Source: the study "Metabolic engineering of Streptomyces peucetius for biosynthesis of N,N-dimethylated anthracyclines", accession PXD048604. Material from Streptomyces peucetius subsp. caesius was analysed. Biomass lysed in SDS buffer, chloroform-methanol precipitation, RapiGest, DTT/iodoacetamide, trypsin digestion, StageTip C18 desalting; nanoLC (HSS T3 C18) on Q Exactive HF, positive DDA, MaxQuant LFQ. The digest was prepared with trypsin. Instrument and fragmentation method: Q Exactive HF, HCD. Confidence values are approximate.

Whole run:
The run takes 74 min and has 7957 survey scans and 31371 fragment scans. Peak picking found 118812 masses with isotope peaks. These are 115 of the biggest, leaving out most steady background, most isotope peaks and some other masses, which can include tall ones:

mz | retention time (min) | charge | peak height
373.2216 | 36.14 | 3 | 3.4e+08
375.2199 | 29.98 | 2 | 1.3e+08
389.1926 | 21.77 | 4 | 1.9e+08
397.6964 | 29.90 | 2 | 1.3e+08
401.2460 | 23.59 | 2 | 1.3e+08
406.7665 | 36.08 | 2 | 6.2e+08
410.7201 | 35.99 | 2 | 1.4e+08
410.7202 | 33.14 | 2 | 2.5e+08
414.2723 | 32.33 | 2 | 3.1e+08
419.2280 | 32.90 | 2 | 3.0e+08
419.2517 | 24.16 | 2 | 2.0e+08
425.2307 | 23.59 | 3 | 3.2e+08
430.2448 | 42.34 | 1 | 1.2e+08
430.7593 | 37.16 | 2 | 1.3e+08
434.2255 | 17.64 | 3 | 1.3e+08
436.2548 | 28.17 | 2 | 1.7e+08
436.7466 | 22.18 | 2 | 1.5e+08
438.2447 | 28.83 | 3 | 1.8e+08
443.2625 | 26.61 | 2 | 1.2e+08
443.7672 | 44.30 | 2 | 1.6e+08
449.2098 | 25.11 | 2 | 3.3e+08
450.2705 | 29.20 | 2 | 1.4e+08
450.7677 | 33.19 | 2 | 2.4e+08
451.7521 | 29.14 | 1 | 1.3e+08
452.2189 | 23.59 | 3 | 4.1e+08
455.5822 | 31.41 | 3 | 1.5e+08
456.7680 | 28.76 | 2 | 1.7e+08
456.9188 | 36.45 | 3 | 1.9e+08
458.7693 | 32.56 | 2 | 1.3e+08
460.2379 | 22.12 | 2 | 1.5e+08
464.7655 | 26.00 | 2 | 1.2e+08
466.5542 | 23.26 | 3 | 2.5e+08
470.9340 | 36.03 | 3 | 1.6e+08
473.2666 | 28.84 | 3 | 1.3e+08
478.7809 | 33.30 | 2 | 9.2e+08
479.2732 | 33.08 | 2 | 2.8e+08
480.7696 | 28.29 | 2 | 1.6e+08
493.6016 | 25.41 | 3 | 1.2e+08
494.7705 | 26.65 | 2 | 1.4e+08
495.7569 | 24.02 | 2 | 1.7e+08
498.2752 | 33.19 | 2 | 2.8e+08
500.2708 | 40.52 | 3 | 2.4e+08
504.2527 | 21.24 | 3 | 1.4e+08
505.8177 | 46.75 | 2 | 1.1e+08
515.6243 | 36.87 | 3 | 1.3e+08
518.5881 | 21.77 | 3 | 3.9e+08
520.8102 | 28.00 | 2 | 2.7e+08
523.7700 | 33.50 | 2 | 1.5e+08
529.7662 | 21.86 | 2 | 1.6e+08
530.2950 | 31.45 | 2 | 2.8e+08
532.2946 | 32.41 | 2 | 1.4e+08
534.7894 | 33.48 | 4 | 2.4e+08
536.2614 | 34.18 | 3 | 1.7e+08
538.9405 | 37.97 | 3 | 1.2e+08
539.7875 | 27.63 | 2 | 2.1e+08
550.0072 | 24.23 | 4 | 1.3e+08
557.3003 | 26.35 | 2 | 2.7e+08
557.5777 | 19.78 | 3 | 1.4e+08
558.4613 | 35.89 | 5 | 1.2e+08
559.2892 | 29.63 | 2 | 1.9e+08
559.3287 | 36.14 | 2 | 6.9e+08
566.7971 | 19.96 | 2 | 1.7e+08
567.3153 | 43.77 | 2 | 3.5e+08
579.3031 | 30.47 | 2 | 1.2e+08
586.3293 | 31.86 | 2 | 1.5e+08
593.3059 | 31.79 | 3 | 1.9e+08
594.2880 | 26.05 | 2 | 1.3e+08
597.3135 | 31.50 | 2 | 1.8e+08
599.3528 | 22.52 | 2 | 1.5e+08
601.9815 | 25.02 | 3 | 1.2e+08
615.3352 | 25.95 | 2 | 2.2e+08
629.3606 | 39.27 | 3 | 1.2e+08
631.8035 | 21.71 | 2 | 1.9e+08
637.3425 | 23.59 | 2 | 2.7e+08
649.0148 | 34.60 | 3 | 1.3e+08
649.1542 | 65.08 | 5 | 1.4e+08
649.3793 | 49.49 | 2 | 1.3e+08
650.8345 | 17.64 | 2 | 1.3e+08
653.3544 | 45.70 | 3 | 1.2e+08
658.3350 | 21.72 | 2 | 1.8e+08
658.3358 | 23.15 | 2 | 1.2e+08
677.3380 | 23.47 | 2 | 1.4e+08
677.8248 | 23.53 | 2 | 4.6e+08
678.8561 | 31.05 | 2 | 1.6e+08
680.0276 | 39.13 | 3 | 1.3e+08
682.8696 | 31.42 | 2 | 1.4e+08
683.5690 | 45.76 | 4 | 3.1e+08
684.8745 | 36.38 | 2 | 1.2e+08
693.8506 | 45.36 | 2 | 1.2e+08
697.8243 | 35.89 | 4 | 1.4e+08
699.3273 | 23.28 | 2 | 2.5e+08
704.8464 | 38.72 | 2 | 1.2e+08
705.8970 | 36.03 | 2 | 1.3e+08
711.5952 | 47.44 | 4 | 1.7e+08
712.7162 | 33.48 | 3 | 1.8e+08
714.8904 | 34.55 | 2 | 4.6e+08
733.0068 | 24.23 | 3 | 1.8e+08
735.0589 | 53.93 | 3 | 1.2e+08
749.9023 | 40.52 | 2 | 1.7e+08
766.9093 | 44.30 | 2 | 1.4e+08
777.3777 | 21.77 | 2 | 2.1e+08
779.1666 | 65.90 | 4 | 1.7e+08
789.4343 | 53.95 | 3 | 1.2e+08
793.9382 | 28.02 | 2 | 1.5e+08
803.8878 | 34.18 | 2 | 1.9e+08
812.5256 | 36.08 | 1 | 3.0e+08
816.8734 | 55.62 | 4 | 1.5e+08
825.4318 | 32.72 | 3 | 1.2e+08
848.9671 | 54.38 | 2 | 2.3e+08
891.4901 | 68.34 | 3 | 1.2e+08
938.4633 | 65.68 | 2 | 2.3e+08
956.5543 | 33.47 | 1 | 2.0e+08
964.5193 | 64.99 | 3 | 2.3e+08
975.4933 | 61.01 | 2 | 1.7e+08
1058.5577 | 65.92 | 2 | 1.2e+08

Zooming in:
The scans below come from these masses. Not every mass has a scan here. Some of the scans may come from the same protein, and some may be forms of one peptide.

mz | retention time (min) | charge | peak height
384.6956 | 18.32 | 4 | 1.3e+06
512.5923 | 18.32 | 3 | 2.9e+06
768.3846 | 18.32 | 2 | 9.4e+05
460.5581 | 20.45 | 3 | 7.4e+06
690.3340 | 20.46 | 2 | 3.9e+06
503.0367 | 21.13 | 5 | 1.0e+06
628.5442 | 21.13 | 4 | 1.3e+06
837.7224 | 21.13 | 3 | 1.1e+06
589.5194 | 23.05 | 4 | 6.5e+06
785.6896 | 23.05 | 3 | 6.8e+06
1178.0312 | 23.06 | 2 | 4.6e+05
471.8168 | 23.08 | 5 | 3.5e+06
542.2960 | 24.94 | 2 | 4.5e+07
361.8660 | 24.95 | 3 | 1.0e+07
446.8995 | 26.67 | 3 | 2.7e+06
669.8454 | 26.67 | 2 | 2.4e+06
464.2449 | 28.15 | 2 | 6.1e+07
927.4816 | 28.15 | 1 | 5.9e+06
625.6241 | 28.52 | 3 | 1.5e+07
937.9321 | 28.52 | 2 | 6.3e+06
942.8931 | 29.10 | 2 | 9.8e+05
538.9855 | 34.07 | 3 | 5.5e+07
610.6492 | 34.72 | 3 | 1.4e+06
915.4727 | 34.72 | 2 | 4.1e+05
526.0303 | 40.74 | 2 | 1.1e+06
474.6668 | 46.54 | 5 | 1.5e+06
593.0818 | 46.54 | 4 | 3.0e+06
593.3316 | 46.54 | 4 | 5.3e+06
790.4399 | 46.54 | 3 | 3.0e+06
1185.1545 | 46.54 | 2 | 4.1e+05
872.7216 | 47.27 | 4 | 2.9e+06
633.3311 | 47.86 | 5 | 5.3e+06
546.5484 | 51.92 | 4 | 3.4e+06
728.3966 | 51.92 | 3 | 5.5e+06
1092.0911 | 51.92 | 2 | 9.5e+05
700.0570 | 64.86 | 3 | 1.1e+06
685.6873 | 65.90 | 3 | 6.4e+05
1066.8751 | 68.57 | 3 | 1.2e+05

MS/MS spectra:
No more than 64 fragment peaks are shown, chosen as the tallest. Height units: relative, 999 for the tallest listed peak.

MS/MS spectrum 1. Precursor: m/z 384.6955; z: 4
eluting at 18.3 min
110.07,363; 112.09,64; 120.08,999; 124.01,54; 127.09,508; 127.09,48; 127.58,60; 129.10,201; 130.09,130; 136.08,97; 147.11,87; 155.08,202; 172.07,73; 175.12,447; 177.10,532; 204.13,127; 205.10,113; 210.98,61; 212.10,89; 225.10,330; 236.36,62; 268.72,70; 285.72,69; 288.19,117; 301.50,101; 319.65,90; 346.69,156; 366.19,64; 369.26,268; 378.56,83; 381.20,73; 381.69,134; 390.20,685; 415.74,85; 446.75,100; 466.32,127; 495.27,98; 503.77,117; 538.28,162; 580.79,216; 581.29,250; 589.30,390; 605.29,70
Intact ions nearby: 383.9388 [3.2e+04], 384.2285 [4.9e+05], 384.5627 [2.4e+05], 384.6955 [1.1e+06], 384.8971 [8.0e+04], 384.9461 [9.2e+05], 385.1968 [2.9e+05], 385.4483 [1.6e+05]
Peak assignments:
ion	m/z
y1 +R	175.12
y5 2+	346.69
y6 2+ +S	390.20
y7 2+ +I	446.75
y8 2+ +N	503.77
y10 2+ +GN	589.30
b2 +GP	155.08
b3 +G	212.10
y4-NH3	538.28
y6-H2O 2+	381.20
y6-NH3 2+	381.69
y10-NH3 2+	580.79
a2	127.09
int(GN)	172.07
int(GF-CO)	177.10
int(GF)	205.10
immonium H	110.07
immonium R-NH3	112.09
immonium F	120.08
y10-NH3 2+ iso1	581.29
Sequence: GPGFGNNISHSHRR (prob. 99%)

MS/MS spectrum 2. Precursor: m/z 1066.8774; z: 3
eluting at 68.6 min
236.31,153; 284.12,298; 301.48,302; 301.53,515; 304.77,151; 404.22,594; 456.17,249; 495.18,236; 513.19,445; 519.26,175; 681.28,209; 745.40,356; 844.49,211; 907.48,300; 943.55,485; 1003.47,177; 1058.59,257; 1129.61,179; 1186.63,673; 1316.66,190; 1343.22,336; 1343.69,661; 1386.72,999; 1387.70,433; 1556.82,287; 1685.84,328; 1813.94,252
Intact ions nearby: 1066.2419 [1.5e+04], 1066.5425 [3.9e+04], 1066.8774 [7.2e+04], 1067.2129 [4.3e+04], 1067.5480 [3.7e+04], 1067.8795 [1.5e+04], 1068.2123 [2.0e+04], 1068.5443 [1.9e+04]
Peak assignments:
ion	m/z
y4	404.22
y5 +D	519.26
y8 +VLI	844.49
y9 +V	943.55
y10 +D	1058.59
y11 +A	1129.61
y12 +G	1186.63
y14 +AE	1386.72
y16 +GI	1556.82
y17 +E	1685.84
y18 +K	1813.94
y18 2+	907.48
y27 2+	1343.22
b3 +GPE	284.12
b6 +GGD	513.19
b8 +PA	681.28
b6-H2O	495.18
int(PEGGD)	456.17
Sequence: GPEGGDPASIAFDAVKEGIAEGADVVLIDTAGR selected as M+1 (prob. 90%)

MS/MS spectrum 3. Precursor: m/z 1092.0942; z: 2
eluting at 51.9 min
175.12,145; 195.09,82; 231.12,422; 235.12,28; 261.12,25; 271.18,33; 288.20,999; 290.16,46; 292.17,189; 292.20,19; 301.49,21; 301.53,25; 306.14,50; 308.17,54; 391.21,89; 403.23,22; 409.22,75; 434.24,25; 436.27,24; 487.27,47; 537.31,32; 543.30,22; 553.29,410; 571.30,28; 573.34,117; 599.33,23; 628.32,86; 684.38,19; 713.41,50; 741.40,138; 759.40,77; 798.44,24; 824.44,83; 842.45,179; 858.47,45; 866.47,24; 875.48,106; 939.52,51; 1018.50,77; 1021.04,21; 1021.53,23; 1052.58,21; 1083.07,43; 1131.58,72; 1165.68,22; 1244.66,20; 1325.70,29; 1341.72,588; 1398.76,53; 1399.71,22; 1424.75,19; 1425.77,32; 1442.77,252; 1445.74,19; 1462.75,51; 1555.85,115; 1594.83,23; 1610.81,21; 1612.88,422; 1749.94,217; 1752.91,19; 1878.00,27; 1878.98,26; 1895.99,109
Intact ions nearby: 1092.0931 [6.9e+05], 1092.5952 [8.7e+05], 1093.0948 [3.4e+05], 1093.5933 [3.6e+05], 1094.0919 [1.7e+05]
Peak assignments:
ion	m/z
y1 +R	175.12
y2 +I	288.20
y3 +D	403.23
y5 +GL	573.34
y7 +GE	759.40
y8 +V	858.47
y9 +C[Carbamidomethyl]	1018.50
y10 +L	1131.58
y11 +I	1244.66
y12 +P	1341.72
y13 +T	1442.77
y14 +L	1555.85
y15 +G	1612.88
y16 +H	1749.94
y16 2+	875.48
y18 2+ +YK	1021.04
b3 +AAY	306.14
b4 +K	434.24
b5 +H	571.30
b6 +G	628.32
b7 +L	741.40
b8 +T	842.45
b9 +P	939.52
b10 +I	1052.58
b11 +L	1165.68
b12 +C[Carbamidomethyl]	1325.70
b13 +V	1424.75
b15 +GE	1610.81
b18 +GLD	1895.99
y2-NH3	271.18
y15-NH3 2+	798.44
y16-H2O 2+	866.47
b5-H2O	553.29
b8-H2O	824.44
a5	543.30
a7	713.41
p-H2O 2+	1083.07
int(HG)	195.09
int(YK)	292.17
int(HGL)	308.17
int(HGLT)	409.22
int(KHGL)	436.27
b13 iso1	1425.77
Sequence: AAYKHGLTPILC[Carbamidomethyl]VGEGLDIR (prob. 99%)

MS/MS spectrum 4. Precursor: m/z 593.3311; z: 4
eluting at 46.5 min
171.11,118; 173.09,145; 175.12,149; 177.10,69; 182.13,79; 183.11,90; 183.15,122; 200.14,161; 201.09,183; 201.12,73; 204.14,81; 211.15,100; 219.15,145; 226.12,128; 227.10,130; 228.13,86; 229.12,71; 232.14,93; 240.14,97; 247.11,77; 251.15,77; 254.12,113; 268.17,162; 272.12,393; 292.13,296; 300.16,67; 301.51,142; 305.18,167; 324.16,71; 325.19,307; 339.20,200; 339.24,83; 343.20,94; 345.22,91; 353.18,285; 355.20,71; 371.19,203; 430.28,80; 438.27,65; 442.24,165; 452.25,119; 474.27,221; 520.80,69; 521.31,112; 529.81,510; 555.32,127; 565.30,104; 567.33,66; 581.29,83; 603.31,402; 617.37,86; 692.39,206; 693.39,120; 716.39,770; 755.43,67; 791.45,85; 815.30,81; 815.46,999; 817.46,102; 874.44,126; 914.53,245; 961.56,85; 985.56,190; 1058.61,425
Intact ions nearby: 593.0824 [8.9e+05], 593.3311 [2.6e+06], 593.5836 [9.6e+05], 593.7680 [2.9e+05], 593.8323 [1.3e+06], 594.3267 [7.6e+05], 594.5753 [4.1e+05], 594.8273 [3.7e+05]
Peak assignments:
ion	m/z
y2 +GK	204.14
y3 +T	305.18
y4 +H	442.24
y5 +L	555.32
y6 +H	692.39
y7 +V	791.45
y9 +GL	961.56
y10 +P	1058.61
y10 2+	529.81
y19 3+	693.39
b3 +SGF	292.13
b8	874.44
y10-H2O 2+	520.80
int(PGL)	268.17
int(PEP)	324.16
int(QVP)	325.19
int(PLQ)	339.20
int(EKP)	355.20
int(PLQV)	438.27
int(KPEP)	452.25
int(PEPLQ)	565.30
int(PGLVHL)	617.37
y10-H2O 2+ iso1	521.31
Sequence: SGFVEKPEPLQVPGLVHLHTGK selected as M+1 (prob. 90%)

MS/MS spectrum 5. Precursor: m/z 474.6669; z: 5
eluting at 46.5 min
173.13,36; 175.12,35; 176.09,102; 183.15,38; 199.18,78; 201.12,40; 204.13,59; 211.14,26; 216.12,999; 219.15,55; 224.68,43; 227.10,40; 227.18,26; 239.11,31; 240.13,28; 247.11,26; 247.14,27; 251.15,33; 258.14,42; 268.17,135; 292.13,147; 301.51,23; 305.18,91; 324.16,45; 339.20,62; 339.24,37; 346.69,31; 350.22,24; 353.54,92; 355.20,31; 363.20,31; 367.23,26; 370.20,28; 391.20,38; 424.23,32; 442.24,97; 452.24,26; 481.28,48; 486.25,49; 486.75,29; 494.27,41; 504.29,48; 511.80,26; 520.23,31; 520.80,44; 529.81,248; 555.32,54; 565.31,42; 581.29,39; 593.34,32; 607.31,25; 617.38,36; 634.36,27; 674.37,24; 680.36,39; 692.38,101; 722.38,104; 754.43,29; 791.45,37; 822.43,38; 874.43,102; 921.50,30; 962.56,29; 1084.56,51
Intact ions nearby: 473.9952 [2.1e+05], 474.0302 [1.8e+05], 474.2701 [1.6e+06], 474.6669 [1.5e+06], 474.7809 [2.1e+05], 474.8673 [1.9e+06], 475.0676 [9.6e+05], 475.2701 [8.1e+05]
Peak assignments:
ion	m/z
y2 +GK	204.13
y3 +T	305.18
y4 +H	442.24
y5 +L	555.32
y6 +H	692.38
y6 2+	346.69
y7 +V	791.45
y9 2+ +GL	481.28
y10 2+ +P	529.81
y10 3+	353.54
b3 +SGF	292.13
b4 +V	391.20
b5 +E	520.23
b8 +KPE	874.43
b9 2+ +P	486.25
b10 +L	1084.56
y4-H2O	424.23
y6-H2O	674.37
y10-H2O 2+	520.80
y12-H2O 2+	634.36
a4	363.20
int(PGL)	268.17
int(PEP)	324.16
int(PLQ)	339.20
int(LVH)	350.22
int(EKP)	355.20
int(VPGL)	367.23
int(PGLVH)	504.29
int(PGLVHL)	617.38
Sequence: SGFVEKPEPLQVPGLVHLHTGK (prob. 99%)

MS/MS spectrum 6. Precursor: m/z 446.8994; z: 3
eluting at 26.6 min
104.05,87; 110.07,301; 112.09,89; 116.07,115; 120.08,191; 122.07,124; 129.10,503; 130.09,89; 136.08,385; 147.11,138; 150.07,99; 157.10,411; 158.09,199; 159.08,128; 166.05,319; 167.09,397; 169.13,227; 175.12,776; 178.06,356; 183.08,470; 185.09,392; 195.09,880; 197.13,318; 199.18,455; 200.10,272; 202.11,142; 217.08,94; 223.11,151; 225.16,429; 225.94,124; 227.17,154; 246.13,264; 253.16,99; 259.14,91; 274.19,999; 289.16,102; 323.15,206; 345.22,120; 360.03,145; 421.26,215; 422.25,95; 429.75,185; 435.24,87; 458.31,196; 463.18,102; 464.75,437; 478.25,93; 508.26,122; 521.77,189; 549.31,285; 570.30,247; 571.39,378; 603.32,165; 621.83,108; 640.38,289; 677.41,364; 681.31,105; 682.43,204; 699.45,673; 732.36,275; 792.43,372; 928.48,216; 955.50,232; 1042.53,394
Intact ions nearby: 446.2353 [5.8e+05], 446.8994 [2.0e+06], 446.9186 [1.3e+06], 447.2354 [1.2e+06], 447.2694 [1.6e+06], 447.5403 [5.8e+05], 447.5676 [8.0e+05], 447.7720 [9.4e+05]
Peak assignments:
ion	m/z
y1 +R	175.12
y2 +V	274.19
y3 +F	421.26
y4 +Q	549.31
y5 +K	677.41
y6 +D	792.43
y7 +Y	955.50
y7 2+	478.25
y8 +S	1042.53
y8 2+	521.77
y9 2+ +P	570.30
b2 +AQ	200.10
y1-NH3	158.09
b2-NH3	183.08
int(PSYD)	463.18
immonium R-NH3	112.09
immonium F	120.08
immonium Y	136.08
Sequence: AQPSYDKQFVR (prob. 99%)

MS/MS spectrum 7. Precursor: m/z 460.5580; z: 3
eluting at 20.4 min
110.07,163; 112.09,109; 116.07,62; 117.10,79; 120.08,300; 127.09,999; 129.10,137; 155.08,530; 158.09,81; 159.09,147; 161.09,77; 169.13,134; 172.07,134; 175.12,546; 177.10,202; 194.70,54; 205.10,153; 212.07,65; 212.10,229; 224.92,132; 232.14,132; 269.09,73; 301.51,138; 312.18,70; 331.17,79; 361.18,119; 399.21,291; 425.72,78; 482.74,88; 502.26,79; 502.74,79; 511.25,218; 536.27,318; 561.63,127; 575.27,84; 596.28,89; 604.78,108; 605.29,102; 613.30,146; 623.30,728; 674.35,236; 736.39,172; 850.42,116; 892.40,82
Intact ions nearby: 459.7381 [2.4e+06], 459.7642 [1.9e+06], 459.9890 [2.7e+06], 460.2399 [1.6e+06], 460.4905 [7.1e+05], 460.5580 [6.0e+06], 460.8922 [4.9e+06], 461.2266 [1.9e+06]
Relative to scan 1, the neutral mass is about 156.10 Da lighter. Shared peaks include scan 1's b2, b3 and y1. Shifted by that mass, divided by the ion's charge: scan 1's y8 2+ to 425.72 (y7 2+ here), y10 2+ to 511.25 (y9 2+ here).
Peak assignments:
ion	m/z
y1 +R	175.12
y2 +H	312.18
y3 +S	399.21
y4 +H	536.27
y5 +S	623.30
y6 +I	736.39
y7 2+ +N	425.72
y8 2+ +N	482.74
y9 2+ +G	511.25
y11 2+ +GF	613.30
b2 +GP	155.08
b3 +G	212.10
y1-NH3	158.09
y5-H2O	605.29
y9-NH3 2+	502.74
y11-NH3 2+	604.78
a2	127.09
int(GN)	172.07
int(GF-CO)	177.10
int(GF)	205.10
immonium H	110.07
immonium R-NH3	112.09
immonium F	120.08
Sequence: GPGFGNNISHSHR (prob. 99%)

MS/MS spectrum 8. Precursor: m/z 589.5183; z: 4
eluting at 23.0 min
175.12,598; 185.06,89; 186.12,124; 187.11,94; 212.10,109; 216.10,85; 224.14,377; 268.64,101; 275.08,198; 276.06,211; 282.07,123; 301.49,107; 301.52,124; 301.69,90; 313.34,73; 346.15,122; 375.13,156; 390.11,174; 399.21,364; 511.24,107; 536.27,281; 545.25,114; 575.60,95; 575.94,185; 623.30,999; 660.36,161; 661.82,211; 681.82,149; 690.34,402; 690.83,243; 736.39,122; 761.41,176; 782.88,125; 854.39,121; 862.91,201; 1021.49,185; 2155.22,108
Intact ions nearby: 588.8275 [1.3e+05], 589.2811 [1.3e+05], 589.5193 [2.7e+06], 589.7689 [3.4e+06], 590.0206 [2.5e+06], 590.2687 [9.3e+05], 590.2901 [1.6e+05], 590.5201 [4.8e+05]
Relative to scan 7, this peptide measures about 975.39 Da heavier. Shared peaks include that scan's y1, y3, y4, y5, y6 and y9 2+.
Peak assignments:
ion	m/z
y1 +R	175.12
y3 +SH	399.21
y4 +H	536.27
y4 2+	268.64
y5 +S	623.30
y6 +I	736.39
y9 +GNN	1021.49
y9 2+	511.24
y12 2+ +PGF	661.82
y13 2+ +G	690.34
y15 2+ +GK	782.88
y16 2+ +C[Carbamidomethyl]	862.91
y16 3+	575.60
y13-NH3 2+	681.82
y16-NH3 2+	854.39
int(GK)	186.12
int(GPG)	212.10
int(NC[Carbamidomethyl])	275.08
int(C[Carbamidomethyl]D)	276.06
int(C[Carbamidomethyl]GK)	346.15
int(C[Carbamidomethyl]DV)	375.13
int(NC[Carbamidomethyl]D)	390.11
y16 3+ iso1	575.94
Sequence: AANC[Carbamidomethyl]DVC[Carbamidomethyl]GKGPGFGNNISHSHR (prob. 90%)

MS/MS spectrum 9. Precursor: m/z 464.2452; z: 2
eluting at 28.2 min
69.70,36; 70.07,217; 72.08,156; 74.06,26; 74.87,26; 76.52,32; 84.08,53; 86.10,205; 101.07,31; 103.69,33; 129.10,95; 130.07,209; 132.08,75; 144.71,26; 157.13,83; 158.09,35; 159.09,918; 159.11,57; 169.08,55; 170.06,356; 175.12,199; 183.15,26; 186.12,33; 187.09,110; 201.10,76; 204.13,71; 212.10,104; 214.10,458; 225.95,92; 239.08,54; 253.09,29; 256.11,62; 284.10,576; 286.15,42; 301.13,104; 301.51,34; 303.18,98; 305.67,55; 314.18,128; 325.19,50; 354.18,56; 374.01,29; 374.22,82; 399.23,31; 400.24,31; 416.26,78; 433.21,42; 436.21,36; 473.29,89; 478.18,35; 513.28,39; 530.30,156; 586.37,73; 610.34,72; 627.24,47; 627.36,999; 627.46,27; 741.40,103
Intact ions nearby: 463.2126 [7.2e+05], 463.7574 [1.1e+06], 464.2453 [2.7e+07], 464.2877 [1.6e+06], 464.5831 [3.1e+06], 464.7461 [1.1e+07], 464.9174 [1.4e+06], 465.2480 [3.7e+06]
Peak assignments:
ion	m/z
y1 +R	175.12
y2 +Q	303.18
y3 +I	416.26
y4 +N	530.30
y5 +P	627.36
y5 2+	314.18
y6 +N	741.40
b2 +WN	301.13
y1-NH3	158.09
y2-NH3	286.15
y4-NH3	513.28
y5-NH3	610.34
y5-NH3 2+	305.67
b2-NH3	284.10
int(NP)	212.10
int(PNI)	325.19
immonium P	70.07
immonium L/I	86.10
immonium Q	101.07
immonium W	159.09
Sequence: WNPNIQR (prob. 99%)

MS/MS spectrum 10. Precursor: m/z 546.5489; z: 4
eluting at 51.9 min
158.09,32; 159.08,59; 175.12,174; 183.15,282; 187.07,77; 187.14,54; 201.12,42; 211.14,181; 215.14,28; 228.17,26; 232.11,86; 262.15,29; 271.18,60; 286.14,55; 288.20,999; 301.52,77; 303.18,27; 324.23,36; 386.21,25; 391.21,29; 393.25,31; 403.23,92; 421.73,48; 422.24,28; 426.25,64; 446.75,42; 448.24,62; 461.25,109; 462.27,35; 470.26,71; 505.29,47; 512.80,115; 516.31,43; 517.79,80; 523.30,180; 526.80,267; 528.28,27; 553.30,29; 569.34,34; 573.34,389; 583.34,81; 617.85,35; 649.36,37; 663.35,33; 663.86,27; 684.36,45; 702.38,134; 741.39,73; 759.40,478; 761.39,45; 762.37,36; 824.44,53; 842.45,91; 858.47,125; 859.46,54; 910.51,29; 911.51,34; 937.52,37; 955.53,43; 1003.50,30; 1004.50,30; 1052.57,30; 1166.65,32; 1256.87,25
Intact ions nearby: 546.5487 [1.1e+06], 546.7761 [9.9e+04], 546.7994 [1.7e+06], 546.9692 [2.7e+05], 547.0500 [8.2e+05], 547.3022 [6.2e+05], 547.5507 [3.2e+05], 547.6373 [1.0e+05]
The same neutral mass as scan 3, at another charge and at about the same time. Recurring here: that scan's b7, b8, y1, y2, y3, y5, y7 and y8.
Peak assignments:
ion	m/z
y1 +R	175.12
y2 +I	288.20
y3 +D	403.23
y4 +L	516.31
y5 +G	573.34
y6 +E	702.38
y7 +G	759.40
y8 +V	858.47
b7	741.39
b8 +T	842.45
b8 2+	421.73
b9 2+ +P	470.26
b10 2+ +I	526.80
b11 2+ +L	583.34
b12 2+ +C[Carbamidomethyl]	663.35
y1-NH3	158.09
y2-NH3	271.18
y3-NH3	386.21
y6-H2O	684.36
b5-H2O	553.30
b8-H2O	824.44
b9-H2O 2+	461.25
b10-H2O 2+	517.79
int(GE-CO)	159.08
int(PI-CO)	183.15
int(GE)	187.07
int(LT-CO)	187.14
int(PI)	211.14
int(LT)	215.14
int(VGE)	286.14
int(PIL)	324.23
Sequence: AAYKHGLTPILC[Carbamidomethyl]VGEGLDIR (prob. 99%)
Further peaks fit a co-eluting peptide: KLDFEEIQIPPGPR/3 at m/z 546.97, with y4 426.25, y5 523.30, b6 762.37, b8 1003.50

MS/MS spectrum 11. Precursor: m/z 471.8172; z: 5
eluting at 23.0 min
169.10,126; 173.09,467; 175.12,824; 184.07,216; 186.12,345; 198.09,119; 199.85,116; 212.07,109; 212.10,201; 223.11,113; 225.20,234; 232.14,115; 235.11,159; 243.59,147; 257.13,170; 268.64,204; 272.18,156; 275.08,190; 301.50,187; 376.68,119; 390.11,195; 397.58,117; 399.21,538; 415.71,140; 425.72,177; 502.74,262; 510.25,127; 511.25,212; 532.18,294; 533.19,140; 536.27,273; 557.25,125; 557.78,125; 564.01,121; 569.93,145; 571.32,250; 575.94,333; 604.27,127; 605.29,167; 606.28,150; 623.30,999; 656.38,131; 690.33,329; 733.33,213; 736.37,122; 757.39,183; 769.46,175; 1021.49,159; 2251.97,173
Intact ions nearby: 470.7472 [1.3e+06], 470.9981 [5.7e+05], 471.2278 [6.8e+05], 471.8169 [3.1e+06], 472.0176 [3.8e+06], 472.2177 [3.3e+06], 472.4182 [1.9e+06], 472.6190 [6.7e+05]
The same neutral mass as scan 8, at another charge and at about the same time. Shared peaks include that scan's y1, y3, y4, y4 2+, y5, y9, y9 2+ and y13 2+.
Peak assignments:
ion	m/z
y1 +R	175.12
y3 +SH	399.21
y4 +H	536.27
y4 2+	268.64
y5 +S	623.30
y7 2+ +NI	425.72
y9 +GN	1021.49
y9 2+	511.25
y13 2+	690.33
b3 +AAN	257.13
b5 +C[Carbamidomethyl]D	532.18
y5-H2O	605.29
y5-NH3	606.28
y9-NH3 2+	502.74
int(GK)	186.12
int(GPG)	212.10
int(NC[Carbamidomethyl])	275.08
int(NC[Carbamidomethyl]D)	390.11
Sequence: AANC[Carbamidomethyl]DVC[Carbamidomethyl]GKGPGFGNNISHSHR (prob. 90%)

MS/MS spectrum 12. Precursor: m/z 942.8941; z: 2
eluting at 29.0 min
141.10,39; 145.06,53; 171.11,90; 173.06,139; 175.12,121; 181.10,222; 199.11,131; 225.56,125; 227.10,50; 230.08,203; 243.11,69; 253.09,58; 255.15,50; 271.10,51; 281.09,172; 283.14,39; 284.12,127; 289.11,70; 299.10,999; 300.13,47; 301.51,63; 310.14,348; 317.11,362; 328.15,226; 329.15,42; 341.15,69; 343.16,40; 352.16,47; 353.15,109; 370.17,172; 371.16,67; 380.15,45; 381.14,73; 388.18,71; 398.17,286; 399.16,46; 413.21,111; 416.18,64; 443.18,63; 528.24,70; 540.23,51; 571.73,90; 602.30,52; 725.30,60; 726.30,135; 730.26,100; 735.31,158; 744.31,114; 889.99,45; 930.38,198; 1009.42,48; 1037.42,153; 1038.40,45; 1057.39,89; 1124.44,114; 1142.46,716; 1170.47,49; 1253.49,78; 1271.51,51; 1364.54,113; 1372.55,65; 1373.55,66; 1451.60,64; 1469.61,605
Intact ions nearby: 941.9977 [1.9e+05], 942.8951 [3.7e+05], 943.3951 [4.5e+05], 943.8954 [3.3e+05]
Peak assignments:
ion	m/z
y2 +HS	243.11
y3 +G	300.13
y4 +L	413.21
y5 +D	528.24
y7 +SE	744.31
y9 +GE	930.38
y11 +PD	1142.46
y11 2+	571.73
y12 +E	1271.51
y13 +T	1372.55
y14 +P	1469.61
y14 2+	735.31
b2 +DG	173.06
b3 +G	230.08
b4 +S	317.11
b5 +V	416.18
y7-H2O	726.30
y11-H2O	1124.44
y12-H2O	1253.49
y14-H2O	1451.60
b4-H2O	299.10
b5-H2O	398.17
b8-H2O	725.30
a2	145.06
a4	289.11
a5	388.18
int(LG)	171.11
int(PT-H2O)	181.10
int(PT)	199.11
int(EP)	227.10
int(PTE-H2O)	310.14
int(PTE)	328.15
int(TEPD)	443.18
int(PTEPD)	540.23
y13 iso1	1373.55
Sequence: DGGSVPTEPDGESEDLGHS (prob. 99%)

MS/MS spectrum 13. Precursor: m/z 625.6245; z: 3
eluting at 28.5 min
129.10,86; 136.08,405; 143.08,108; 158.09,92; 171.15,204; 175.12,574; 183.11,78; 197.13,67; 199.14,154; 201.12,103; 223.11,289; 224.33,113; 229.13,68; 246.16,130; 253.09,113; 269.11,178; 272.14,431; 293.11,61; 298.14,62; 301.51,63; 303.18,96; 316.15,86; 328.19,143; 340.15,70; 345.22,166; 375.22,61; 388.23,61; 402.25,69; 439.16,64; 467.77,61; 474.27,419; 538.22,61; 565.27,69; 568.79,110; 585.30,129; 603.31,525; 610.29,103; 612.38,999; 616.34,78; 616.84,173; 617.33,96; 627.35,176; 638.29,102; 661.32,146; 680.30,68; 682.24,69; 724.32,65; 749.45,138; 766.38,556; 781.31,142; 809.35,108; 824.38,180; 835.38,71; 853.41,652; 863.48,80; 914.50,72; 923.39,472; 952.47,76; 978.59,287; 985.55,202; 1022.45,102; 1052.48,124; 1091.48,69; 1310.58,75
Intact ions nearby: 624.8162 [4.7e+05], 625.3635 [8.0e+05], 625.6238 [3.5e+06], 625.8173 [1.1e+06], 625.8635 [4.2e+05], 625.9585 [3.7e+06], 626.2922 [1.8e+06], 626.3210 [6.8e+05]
Peak assignments:
ion	m/z
y1 +R	175.12
y2 +A	246.16
y3 +V	345.22
y4 +E	474.27
y5 +E	603.31
y6 +Y	766.38
y7 +S	853.41
y8 +V	952.47
y11 +DEN	1310.58
y12 2+ +H	724.32
b2 +AA	143.08
b6	565.27
b7 +D	680.30
b8 +E	809.35
b9 +N	923.39
b10 +V	1022.45
y1-NH3	158.09
y2-NH3	229.13
y5-H2O	585.30
b11-H2O	1091.48
int(HD)	253.09
int(YE)	293.11
int(GEHD)	439.16
immonium Y	136.08
Sequence: AAVGEHDENVSYEEVAR (prob. 99%)

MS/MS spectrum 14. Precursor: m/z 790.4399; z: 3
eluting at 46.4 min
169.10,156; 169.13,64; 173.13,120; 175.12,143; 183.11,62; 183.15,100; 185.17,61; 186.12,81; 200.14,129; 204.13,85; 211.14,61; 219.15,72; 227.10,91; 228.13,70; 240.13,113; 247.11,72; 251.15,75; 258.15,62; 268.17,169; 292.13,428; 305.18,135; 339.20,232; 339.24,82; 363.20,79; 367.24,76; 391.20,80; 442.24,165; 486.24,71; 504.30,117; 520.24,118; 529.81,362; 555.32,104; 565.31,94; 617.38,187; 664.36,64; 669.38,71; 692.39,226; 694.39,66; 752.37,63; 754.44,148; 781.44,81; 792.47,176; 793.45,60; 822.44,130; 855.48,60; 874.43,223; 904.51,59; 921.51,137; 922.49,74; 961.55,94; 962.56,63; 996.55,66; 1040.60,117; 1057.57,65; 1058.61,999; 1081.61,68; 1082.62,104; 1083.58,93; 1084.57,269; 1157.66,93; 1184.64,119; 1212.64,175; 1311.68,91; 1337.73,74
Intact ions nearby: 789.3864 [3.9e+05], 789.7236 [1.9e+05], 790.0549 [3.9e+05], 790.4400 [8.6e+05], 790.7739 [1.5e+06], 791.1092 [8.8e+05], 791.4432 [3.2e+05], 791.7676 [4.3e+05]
Same neutral mass as scan 5, at another charge and at about the same time. Shared peaks include that scan's b9 2+, b10, y2, y3, y4, y5, y6 and y10 2+.
Peak assignments:
ion	m/z
y2 +GK	204.13
y3 +T	305.18
y4 +H	442.24
y5 +L	555.32
y6 +H	692.39
y9 +GLV	961.55
y10 +P	1058.61
y10 2+	529.81
y11 +V	1157.66
b3 +SGF	292.13
b4 +V	391.20
b5 +E	520.24
b8 +KPE	874.43
b9 2+ +P	486.24
b10 +L	1084.57
b11 +Q	1212.64
b12 +V	1311.68
b20 2+	1083.58
y2-H2O	186.12
y10-H2O	1040.60
a4	363.20
a11	1184.64
int(PL-CO)	183.15
int(QV-CO)	200.14
int(PL)	211.14
int(PE)	227.10
int(QV)	228.13
int(EK-H2O)	240.13
int(HL)	251.15
int(EK)	258.15
int(PGL)	268.17
int(PLQ)	339.20
int(VPGL)	367.24
int(PGLVHL)	617.38
int(PEPLQV)	664.36
Sequence: SGFVEKPEPLQVPGLVHLHTGK (prob. 99%)

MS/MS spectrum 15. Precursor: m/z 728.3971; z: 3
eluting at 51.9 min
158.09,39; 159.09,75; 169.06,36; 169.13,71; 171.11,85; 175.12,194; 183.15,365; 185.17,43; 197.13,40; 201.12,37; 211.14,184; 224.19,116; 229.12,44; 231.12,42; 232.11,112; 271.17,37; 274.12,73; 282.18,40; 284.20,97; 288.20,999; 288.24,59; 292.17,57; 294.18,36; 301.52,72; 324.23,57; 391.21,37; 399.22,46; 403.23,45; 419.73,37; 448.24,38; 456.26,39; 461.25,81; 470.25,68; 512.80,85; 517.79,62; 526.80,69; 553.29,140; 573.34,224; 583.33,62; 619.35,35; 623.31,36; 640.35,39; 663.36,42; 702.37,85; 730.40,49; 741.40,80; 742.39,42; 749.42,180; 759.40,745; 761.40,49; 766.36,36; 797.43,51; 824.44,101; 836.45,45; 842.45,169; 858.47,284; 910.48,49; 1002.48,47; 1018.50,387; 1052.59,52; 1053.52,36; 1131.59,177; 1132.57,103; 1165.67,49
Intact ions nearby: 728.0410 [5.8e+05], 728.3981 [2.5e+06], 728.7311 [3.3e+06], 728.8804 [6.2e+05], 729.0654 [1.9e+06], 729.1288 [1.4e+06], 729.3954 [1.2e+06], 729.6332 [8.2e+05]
Same neutral mass as scan 10, in a different charge state and at about the same time. The peaks in common include that scan's b12 2+, y1, y2, y3, y5, y6, y7 and y8.
Peak assignments:
ion	m/z
y1 +R	175.12
y2 +I	288.20
y3 +D	403.23
y5 +GL	573.34
y6 +E	702.37
y7 +G	759.40
y8 +V	858.47
y9 +C[Carbamidomethyl]	1018.50
y10 +L	1131.59
b7	741.40
b8 +T	842.45
b9 2+ +P	470.25
b10 +I	1052.59
b10 2+	526.80
b11 +L	1165.67
b11 2+	583.33
b12 2+ +C[Carbamidomethyl]	663.36
y1-NH3	158.09
y2-NH3	271.17
b5-H2O	553.29
b8-H2O	824.44
b9-H2O 2+	461.25
b10-H2O 2+	517.79
int(GL)	171.11
int(PI-CO)	183.15
int(LD-CO)	201.12
int(PI)	211.14
int(LD)	229.12
int(LC[Carbamidomethyl])	274.12
int(YK)	292.17
int(PIL)	324.23
Sequence: AAYKHGLTPILC[Carbamidomethyl]VGEGLDIR (prob. 99%)

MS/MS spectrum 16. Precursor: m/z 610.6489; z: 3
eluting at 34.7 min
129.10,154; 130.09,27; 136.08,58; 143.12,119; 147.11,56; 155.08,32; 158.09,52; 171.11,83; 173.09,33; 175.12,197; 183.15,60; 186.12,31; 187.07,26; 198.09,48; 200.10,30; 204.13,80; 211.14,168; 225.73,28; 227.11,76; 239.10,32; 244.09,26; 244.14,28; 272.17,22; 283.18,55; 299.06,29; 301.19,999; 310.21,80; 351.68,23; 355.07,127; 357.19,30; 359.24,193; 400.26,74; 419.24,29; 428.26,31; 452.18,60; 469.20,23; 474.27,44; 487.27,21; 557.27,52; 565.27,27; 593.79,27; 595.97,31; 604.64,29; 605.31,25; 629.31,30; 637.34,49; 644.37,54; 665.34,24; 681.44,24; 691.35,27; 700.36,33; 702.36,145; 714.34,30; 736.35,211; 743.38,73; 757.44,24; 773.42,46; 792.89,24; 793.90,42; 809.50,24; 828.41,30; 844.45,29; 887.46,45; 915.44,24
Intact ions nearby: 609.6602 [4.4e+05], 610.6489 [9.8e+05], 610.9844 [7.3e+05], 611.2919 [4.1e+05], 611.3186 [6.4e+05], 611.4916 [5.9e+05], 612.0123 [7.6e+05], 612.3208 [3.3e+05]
Peak assignments:
ion	m/z
y1 +R	175.12
y3 +LA	359.24
y4 +D	474.27
y6 +AV	644.37
y7 +E	773.42
y8 +A	844.45
y11 2+ +RLC[Carbamidomethyl]	637.34
y13 2+ +PD	743.38
y14 2+ +T	793.90
b2 +SR	244.14
b5 +TPD	557.27
b6 2+ +R	357.19
b10 2+	593.79
b11 2+ +A	629.31
b13 2+ +VD	736.35
b14 2+ +L	792.89
b15 2+ +A	828.41
y1-NH3	158.09
b2-NH3	227.11
p-H2O 3+	604.64
Sequence: SRTPDRLC[Carbamidomethyl]AEAVDLAR (prob. 99%)

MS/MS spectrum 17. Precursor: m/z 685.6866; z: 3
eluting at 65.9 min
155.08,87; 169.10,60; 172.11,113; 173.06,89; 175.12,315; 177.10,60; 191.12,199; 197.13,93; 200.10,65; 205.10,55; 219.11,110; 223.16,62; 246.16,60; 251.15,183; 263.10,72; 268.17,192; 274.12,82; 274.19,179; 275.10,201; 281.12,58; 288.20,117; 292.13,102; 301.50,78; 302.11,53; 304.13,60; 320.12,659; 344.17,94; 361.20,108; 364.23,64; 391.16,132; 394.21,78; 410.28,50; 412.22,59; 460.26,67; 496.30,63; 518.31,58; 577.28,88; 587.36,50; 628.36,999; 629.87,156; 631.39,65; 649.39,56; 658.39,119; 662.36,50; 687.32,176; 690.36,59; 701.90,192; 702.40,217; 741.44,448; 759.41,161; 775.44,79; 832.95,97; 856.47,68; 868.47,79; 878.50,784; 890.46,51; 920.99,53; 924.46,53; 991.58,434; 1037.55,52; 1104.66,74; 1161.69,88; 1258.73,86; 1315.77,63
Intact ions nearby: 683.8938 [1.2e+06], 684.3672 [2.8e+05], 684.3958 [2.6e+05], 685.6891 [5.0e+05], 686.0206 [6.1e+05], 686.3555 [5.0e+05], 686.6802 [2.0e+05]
Peak assignments:
ion	m/z
y1 +R	175.12
y2 +W	361.20
y5 +PAV	628.36
y6 +L	741.44
y7 +H	878.50
y8 +L	991.58
y8 2+	496.30
y9 +L	1104.66
y10 +G	1161.69
y11 +P	1258.73
y11 2+	629.87
y12 +G	1315.77
y12 2+	658.39
y13 2+ +S	701.90
y14 2+ +D	759.41
y15 2+ +F	832.95
y16 2+ +A	868.47
b2 +DG	173.06
b3 +F	320.12
b4 +A	391.16
y2-NH3	344.17
b3-H2O	302.11
a3	292.13
int(GP)	155.08
int(PA)	169.10
int(GF-CO)	177.10
int(FA-CO)	191.12
int(GF)	205.10
int(FA)	219.11
int(LH-CO)	223.16
int(LH)	251.15
int(FD)	263.10
int(PGL)	268.17
int(LLH)	364.23
int(PGLLH)	518.31
int(PGLLHL)	631.39
y13 2+ iso1	702.40
Sequence: DGFAFDSGPGLLHLPAVWR (prob. 99%)

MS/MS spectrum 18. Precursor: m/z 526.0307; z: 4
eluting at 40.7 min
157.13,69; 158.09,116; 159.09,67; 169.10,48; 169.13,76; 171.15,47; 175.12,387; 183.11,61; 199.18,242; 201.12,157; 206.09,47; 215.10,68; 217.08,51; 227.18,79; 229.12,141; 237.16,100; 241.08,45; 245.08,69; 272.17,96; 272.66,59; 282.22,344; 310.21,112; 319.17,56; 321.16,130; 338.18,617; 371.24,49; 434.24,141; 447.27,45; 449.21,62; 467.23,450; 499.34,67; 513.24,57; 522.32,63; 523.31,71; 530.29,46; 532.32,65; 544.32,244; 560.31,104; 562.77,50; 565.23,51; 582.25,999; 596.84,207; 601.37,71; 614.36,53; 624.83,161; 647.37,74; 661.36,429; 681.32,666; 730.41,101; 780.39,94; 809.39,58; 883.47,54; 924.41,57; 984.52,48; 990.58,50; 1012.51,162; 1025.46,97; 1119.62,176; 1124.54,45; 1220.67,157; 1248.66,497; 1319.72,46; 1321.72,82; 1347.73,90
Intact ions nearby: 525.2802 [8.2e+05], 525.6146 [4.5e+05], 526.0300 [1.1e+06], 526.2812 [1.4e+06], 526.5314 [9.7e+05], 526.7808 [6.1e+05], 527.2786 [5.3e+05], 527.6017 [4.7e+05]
Peak assignments: none made
Sequence: no confident match

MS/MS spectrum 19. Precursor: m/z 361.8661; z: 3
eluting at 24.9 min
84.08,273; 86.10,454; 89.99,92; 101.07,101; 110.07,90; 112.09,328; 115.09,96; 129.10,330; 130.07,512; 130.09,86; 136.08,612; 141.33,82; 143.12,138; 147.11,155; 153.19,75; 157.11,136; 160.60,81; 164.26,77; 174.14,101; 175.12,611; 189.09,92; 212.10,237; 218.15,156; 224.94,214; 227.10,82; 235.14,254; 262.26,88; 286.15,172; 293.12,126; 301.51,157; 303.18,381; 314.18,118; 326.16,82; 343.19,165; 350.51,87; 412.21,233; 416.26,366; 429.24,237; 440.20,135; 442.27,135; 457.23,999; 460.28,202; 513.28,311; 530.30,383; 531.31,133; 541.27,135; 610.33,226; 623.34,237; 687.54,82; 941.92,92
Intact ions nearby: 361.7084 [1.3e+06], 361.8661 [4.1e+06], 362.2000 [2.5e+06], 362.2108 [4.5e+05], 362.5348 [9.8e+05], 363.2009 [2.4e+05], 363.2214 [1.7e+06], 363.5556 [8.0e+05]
Against scan 9, this peptide measures about 156.10 Da heavier. Recurring here: scan 9's y1, y2, y3, y4 and y5 2+. Shifted by that mass: that scan's b2 to 457.23 (b3 here).
Peak assignments:
ion	m/z
y1 +R	175.12
y2 +Q	303.18
y3 +I	416.26
y4 +N	530.30
y5 2+ +P	314.18
b2 +RW	343.19
b3 +N	457.23
y1-H2O	157.11
y2-NH3	286.15
y4-NH3	513.28
y5-NH3	610.33
b2-NH3	326.16
b3-NH3	440.20
a3	429.24
int(NP)	212.10
immonium L/I	86.10
immonium Q	101.07
immonium R-NH3	112.09
Sequence: RWNPNIQR (prob. 99%)

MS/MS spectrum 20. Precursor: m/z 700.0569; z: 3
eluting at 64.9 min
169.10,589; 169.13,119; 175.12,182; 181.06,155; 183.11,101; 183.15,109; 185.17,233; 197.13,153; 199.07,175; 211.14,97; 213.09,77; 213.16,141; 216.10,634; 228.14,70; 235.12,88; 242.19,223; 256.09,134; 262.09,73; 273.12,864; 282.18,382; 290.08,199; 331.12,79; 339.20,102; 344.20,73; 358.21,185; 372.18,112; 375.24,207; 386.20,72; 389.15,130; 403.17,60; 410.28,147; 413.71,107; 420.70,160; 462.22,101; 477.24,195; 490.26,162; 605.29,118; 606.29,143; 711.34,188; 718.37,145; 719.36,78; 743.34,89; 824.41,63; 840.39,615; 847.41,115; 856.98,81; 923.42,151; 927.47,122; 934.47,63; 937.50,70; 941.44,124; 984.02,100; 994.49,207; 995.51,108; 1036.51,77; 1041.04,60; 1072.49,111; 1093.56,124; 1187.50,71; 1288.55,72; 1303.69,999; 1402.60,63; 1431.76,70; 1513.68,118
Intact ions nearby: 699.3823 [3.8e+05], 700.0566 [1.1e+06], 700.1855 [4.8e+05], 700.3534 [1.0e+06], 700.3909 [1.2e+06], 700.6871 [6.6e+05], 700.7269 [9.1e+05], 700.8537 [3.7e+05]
Peak assignments:
ion	m/z
y1 +R	175.12
y3 +SL	375.24
y4 +D	490.26
y5 +D	605.29
y6 +L	718.37
y7 +E	847.41
y8 +F	994.49
y9 +V	1093.56
y11 +PI	1303.69
y15 2+	856.98
b2 +SQ	216.10
b3 +G	273.12
b4 +L	386.20
y3-NH3	358.21
b2-NH3	199.07
b3-NH3	256.09
int(PA)	169.10
int(LP-CO)	183.15
int(IV-CO)	185.17
int(LP)	211.14
int(IV)	213.16
int(LK)	242.19
int(LPA)	282.18
int(GLPA)	339.20
int(PALK)	410.28
Sequence: SQGLPALKPIVFELDDSLR (prob. 99%)

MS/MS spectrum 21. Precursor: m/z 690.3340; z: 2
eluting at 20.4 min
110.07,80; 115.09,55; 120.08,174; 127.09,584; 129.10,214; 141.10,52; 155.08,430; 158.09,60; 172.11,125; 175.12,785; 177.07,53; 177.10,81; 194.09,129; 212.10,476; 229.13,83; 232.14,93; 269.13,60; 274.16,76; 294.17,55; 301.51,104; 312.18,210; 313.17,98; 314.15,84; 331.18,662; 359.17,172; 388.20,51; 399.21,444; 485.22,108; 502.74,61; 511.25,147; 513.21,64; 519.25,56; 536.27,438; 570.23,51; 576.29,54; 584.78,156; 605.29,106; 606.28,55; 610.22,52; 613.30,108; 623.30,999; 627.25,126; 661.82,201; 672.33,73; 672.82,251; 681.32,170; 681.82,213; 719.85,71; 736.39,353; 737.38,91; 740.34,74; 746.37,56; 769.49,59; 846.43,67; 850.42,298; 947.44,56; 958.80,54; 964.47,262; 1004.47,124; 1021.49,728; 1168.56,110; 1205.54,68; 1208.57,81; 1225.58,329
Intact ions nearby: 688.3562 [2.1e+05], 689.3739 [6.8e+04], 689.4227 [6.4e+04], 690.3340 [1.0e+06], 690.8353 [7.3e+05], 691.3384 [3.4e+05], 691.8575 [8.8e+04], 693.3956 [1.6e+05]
Same neutral mass as scan 7, in a different charge state and at about the same time. The peaks in common include that scan's y1, y2, y3, y4, y5, y6, y9 2+ and y11 2+.
Peak assignments:
ion	m/z
y1 +R	175.12
y2 +H	312.18
y3 +S	399.21
y4 +H	536.27
y5 +S	623.30
y6 +I	736.39
y7 +N	850.42
y8 +N	964.47
y9 +G	1021.49
y9 2+	511.25
y10 +F	1168.56
y10 2+	584.78
y11 +G	1225.58
y11 2+	613.30
y12 2+ +P	661.82
b2 +GP	155.08
b3 +G	212.10
b4 +F	359.17
b12	1205.54
y1-NH3	158.09
y2-H2O	294.17
y4-NH3	519.25
y5-H2O	605.29
y5-NH3	606.28
y8-NH3	947.44
y9-NH3	1004.47
y9-NH3 2+	502.74
y11-NH3	1208.57
b3-H2O	194.09
b6-NH3	513.21
b7-NH3	627.25
b8-NH3	740.34
a2	127.09
a4	331.18
p-H2O 2+	681.32
p-NH3 2+	681.82
immonium H	110.07
immonium F	120.08
Sequence: GPGFGNNISHSHR (prob. 99%)

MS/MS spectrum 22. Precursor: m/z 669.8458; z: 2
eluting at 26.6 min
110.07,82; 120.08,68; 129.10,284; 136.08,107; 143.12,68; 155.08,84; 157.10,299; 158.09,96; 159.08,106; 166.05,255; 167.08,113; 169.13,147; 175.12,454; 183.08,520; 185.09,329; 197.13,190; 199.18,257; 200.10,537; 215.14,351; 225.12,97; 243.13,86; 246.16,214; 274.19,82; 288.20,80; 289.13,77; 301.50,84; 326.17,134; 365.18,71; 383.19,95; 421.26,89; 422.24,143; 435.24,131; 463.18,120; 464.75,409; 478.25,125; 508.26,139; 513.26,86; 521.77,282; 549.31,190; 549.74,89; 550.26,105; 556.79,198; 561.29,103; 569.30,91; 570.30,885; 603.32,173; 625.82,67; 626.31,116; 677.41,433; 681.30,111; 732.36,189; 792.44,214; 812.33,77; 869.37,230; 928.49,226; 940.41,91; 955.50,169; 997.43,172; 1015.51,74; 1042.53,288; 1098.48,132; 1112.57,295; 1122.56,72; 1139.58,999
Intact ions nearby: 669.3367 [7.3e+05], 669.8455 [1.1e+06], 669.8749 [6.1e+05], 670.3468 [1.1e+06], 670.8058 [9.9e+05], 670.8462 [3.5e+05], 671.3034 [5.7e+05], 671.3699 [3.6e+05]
Same neutral mass as scan 6, at another charge and at about the same time. Shared peaks include that scan's y4, y5, y6, y7, y7 2+, y8, y8 2+ and y9 2+.
Peak assignments:
ion	m/z
y1 +R	175.12
y2 +V	274.19
y3 +F	421.26
y4 +Q	549.31
y5 +K	677.41
y6 +D	792.44
y7 +Y	955.50
y7 2+	478.25
y8 +S	1042.53
y8 2+	521.77
y9 +P	1139.58
y9 2+	570.30
b2 +AQ	200.10
y1-NH3	158.09
y8-NH3 2+	513.26
y9-NH3	1122.56
y9-H2O 2+	561.29
b2-NH3	183.08
int(PS-CO)	157.10
int(PS-H2O)	167.08
int(PS)	185.09
int(PSYD)	463.18
immonium F	120.08
immonium Y	136.08
Sequence: AQPSYDKQFVR (prob. 99%)
Further peaks fit a co-eluting peptide: ELTGAGMMDC[Carbamidomethyl]KK/2 at m/z 670.81, with b2 243.13, y3 435.24, y5 681.30, y7 869.37, y8 940.41, y9 997.43

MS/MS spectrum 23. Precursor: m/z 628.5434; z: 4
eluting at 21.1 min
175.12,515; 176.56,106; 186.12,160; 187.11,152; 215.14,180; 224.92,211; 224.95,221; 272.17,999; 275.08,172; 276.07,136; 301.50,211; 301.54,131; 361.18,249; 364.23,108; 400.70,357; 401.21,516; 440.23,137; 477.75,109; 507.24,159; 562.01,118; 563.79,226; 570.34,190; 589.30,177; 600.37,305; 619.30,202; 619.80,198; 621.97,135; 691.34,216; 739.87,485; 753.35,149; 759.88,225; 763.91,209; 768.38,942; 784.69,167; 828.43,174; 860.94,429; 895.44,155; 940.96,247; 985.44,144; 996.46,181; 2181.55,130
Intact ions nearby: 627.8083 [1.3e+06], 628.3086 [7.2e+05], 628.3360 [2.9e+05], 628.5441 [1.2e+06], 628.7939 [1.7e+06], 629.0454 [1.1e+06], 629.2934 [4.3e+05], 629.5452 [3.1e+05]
Compared with scan 11, this peptide measures about 156.09 Da heavier. Recurring here: that scan's y1. Moved by the same mass, divided by the ion's charge: scan 11's y9 2+ to 589.30 (y10 2+ here), y13 2+ to 768.38 (y14 2+ here).
Peak assignments:
ion	m/z
y1 +R	175.12
y10 2+	589.30
y12 2+ +GF	691.34
y13 2+ +P	739.87
y14 2+ +G	768.38
y16 2+ +GK	860.94
y17 2+ +C[Carbamidomethyl]	940.96
y14-NH3 2+	759.88
Sequence: AANC[Carbamidomethyl]DVC[Carbamidomethyl]GKGPGFGNNISHSHRR (prob. 90%)

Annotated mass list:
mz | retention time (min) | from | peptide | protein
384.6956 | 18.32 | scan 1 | GPGFGNNISHSHRR | rpmB
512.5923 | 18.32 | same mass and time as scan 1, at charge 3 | GPGFGNNISHSHRR | rpmB
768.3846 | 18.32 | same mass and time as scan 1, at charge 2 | GPGFGNNISHSHRR | rpmB
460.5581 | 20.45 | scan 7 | GPGFGNNISHSHR | rpmB
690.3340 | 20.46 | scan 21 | GPGFGNNISHSHR | rpmB
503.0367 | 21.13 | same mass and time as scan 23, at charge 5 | AANC[Carbamidomethyl]DVC[Carbamidomethyl]GKGPGFGNNISHSHRR | rpmB
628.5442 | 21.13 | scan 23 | AANC[Carbamidomethyl]DVC[Carbamidomethyl]GKGPGFGNNISHSHRR | rpmB
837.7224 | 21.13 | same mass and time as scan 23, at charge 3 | AANC[Carbamidomethyl]DVC[Carbamidomethyl]GKGPGFGNNISHSHRR | rpmB
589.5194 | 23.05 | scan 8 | AANC[Carbamidomethyl]DVC[Carbamidomethyl]GKGPGFGNNISHSHR | rpmB
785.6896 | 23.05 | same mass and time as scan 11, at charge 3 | AANC[Carbamidomethyl]DVC[Carbamidomethyl]GKGPGFGNNISHSHR | rpmB
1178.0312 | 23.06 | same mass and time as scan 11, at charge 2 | AANC[Carbamidomethyl]DVC[Carbamidomethyl]GKGPGFGNNISHSHR | rpmB
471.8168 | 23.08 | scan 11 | AANC[Carbamidomethyl]DVC[Carbamidomethyl]GKGPGFGNNISHSHR | rpmB
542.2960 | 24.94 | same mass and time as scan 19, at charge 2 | RWNPNIQR | rpmB
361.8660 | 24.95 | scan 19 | RWNPNIQR | rpmB
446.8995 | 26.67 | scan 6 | AQPSYDKQFVR | purC
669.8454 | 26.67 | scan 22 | AQPSYDKQFVR | purC
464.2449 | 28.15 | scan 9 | WNPNIQR | rpmB
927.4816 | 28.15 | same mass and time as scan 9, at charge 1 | WNPNIQR | rpmB
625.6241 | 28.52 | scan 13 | AAVGEHDENVSYEEVAR | purC
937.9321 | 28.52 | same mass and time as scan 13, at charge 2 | AAVGEHDENVSYEEVAR | purC
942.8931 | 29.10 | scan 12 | DGGSVPTEPDGESEDLGHS | DUF3027 domain-containing protein (A0ABY6I785)
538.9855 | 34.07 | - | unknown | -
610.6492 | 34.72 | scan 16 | SRTPDRLC[Carbamidomethyl]AEAVDLAR | DUF3027 domain-containing protein (A0ABY6I785)
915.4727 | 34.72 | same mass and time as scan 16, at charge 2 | SRTPDRLC[Carbamidomethyl]AEAVDLAR | DUF3027 domain-containing protein (A0ABY6I785)
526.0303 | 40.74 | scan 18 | unknown | -
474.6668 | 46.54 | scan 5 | SGFVEKPEPLQVPGLVHLHTGK | purC
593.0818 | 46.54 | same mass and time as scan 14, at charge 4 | SGFVEKPEPLQVPGLVHLHTGK | purC
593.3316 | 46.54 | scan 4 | SGFVEKPEPLQVPGLVHLHTGK selected as M+1 | purC
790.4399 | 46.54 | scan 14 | SGFVEKPEPLQVPGLVHLHTGK | purC
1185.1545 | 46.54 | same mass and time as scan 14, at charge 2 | SGFVEKPEPLQVPGLVHLHTGK | purC
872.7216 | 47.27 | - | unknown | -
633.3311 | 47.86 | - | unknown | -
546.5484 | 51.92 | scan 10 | AAYKHGLTPILC[Carbamidomethyl]VGEGLDIR | -
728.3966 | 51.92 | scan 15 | AAYKHGLTPILC[Carbamidomethyl]VGEGLDIR | -
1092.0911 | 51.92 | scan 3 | AAYKHGLTPILC[Carbamidomethyl]VGEGLDIR | -
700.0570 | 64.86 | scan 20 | SQGLPALKPIVFELDDSLR | -
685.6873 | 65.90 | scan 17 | DGFAFDSGPGLLHLPAVWR | -
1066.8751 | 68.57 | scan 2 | GPEGGDPASIAFDAVKEGIAEGADVVLIDTAGR selected as M+1 | -

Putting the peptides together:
- Scans 1, 7, 8, 9, 11, 19, 21 and 23: 6 peptides of Large ribosomal subunit protein bL28 (rpmB, A0ABY6ICA8). These scans cover residues 2-24 and 28-35 of its 61 residues.
- Scans 4, 5, 6, 13, 14 and 22: 3 peptides of Phosphoribosylaminoimidazole-succinocarboxamide synthase (purC, A0ABY6I7Y2). These scans cover residues 2-23, 156-172 and 243-253 of its 299 residues.
- Scans 12 and 16: 2 peptides of DUF3027 domain-containing protein (OGH68_16160, A0ABY6I785). These scans cover residues 7-22 and 295-313 of its 313 residues.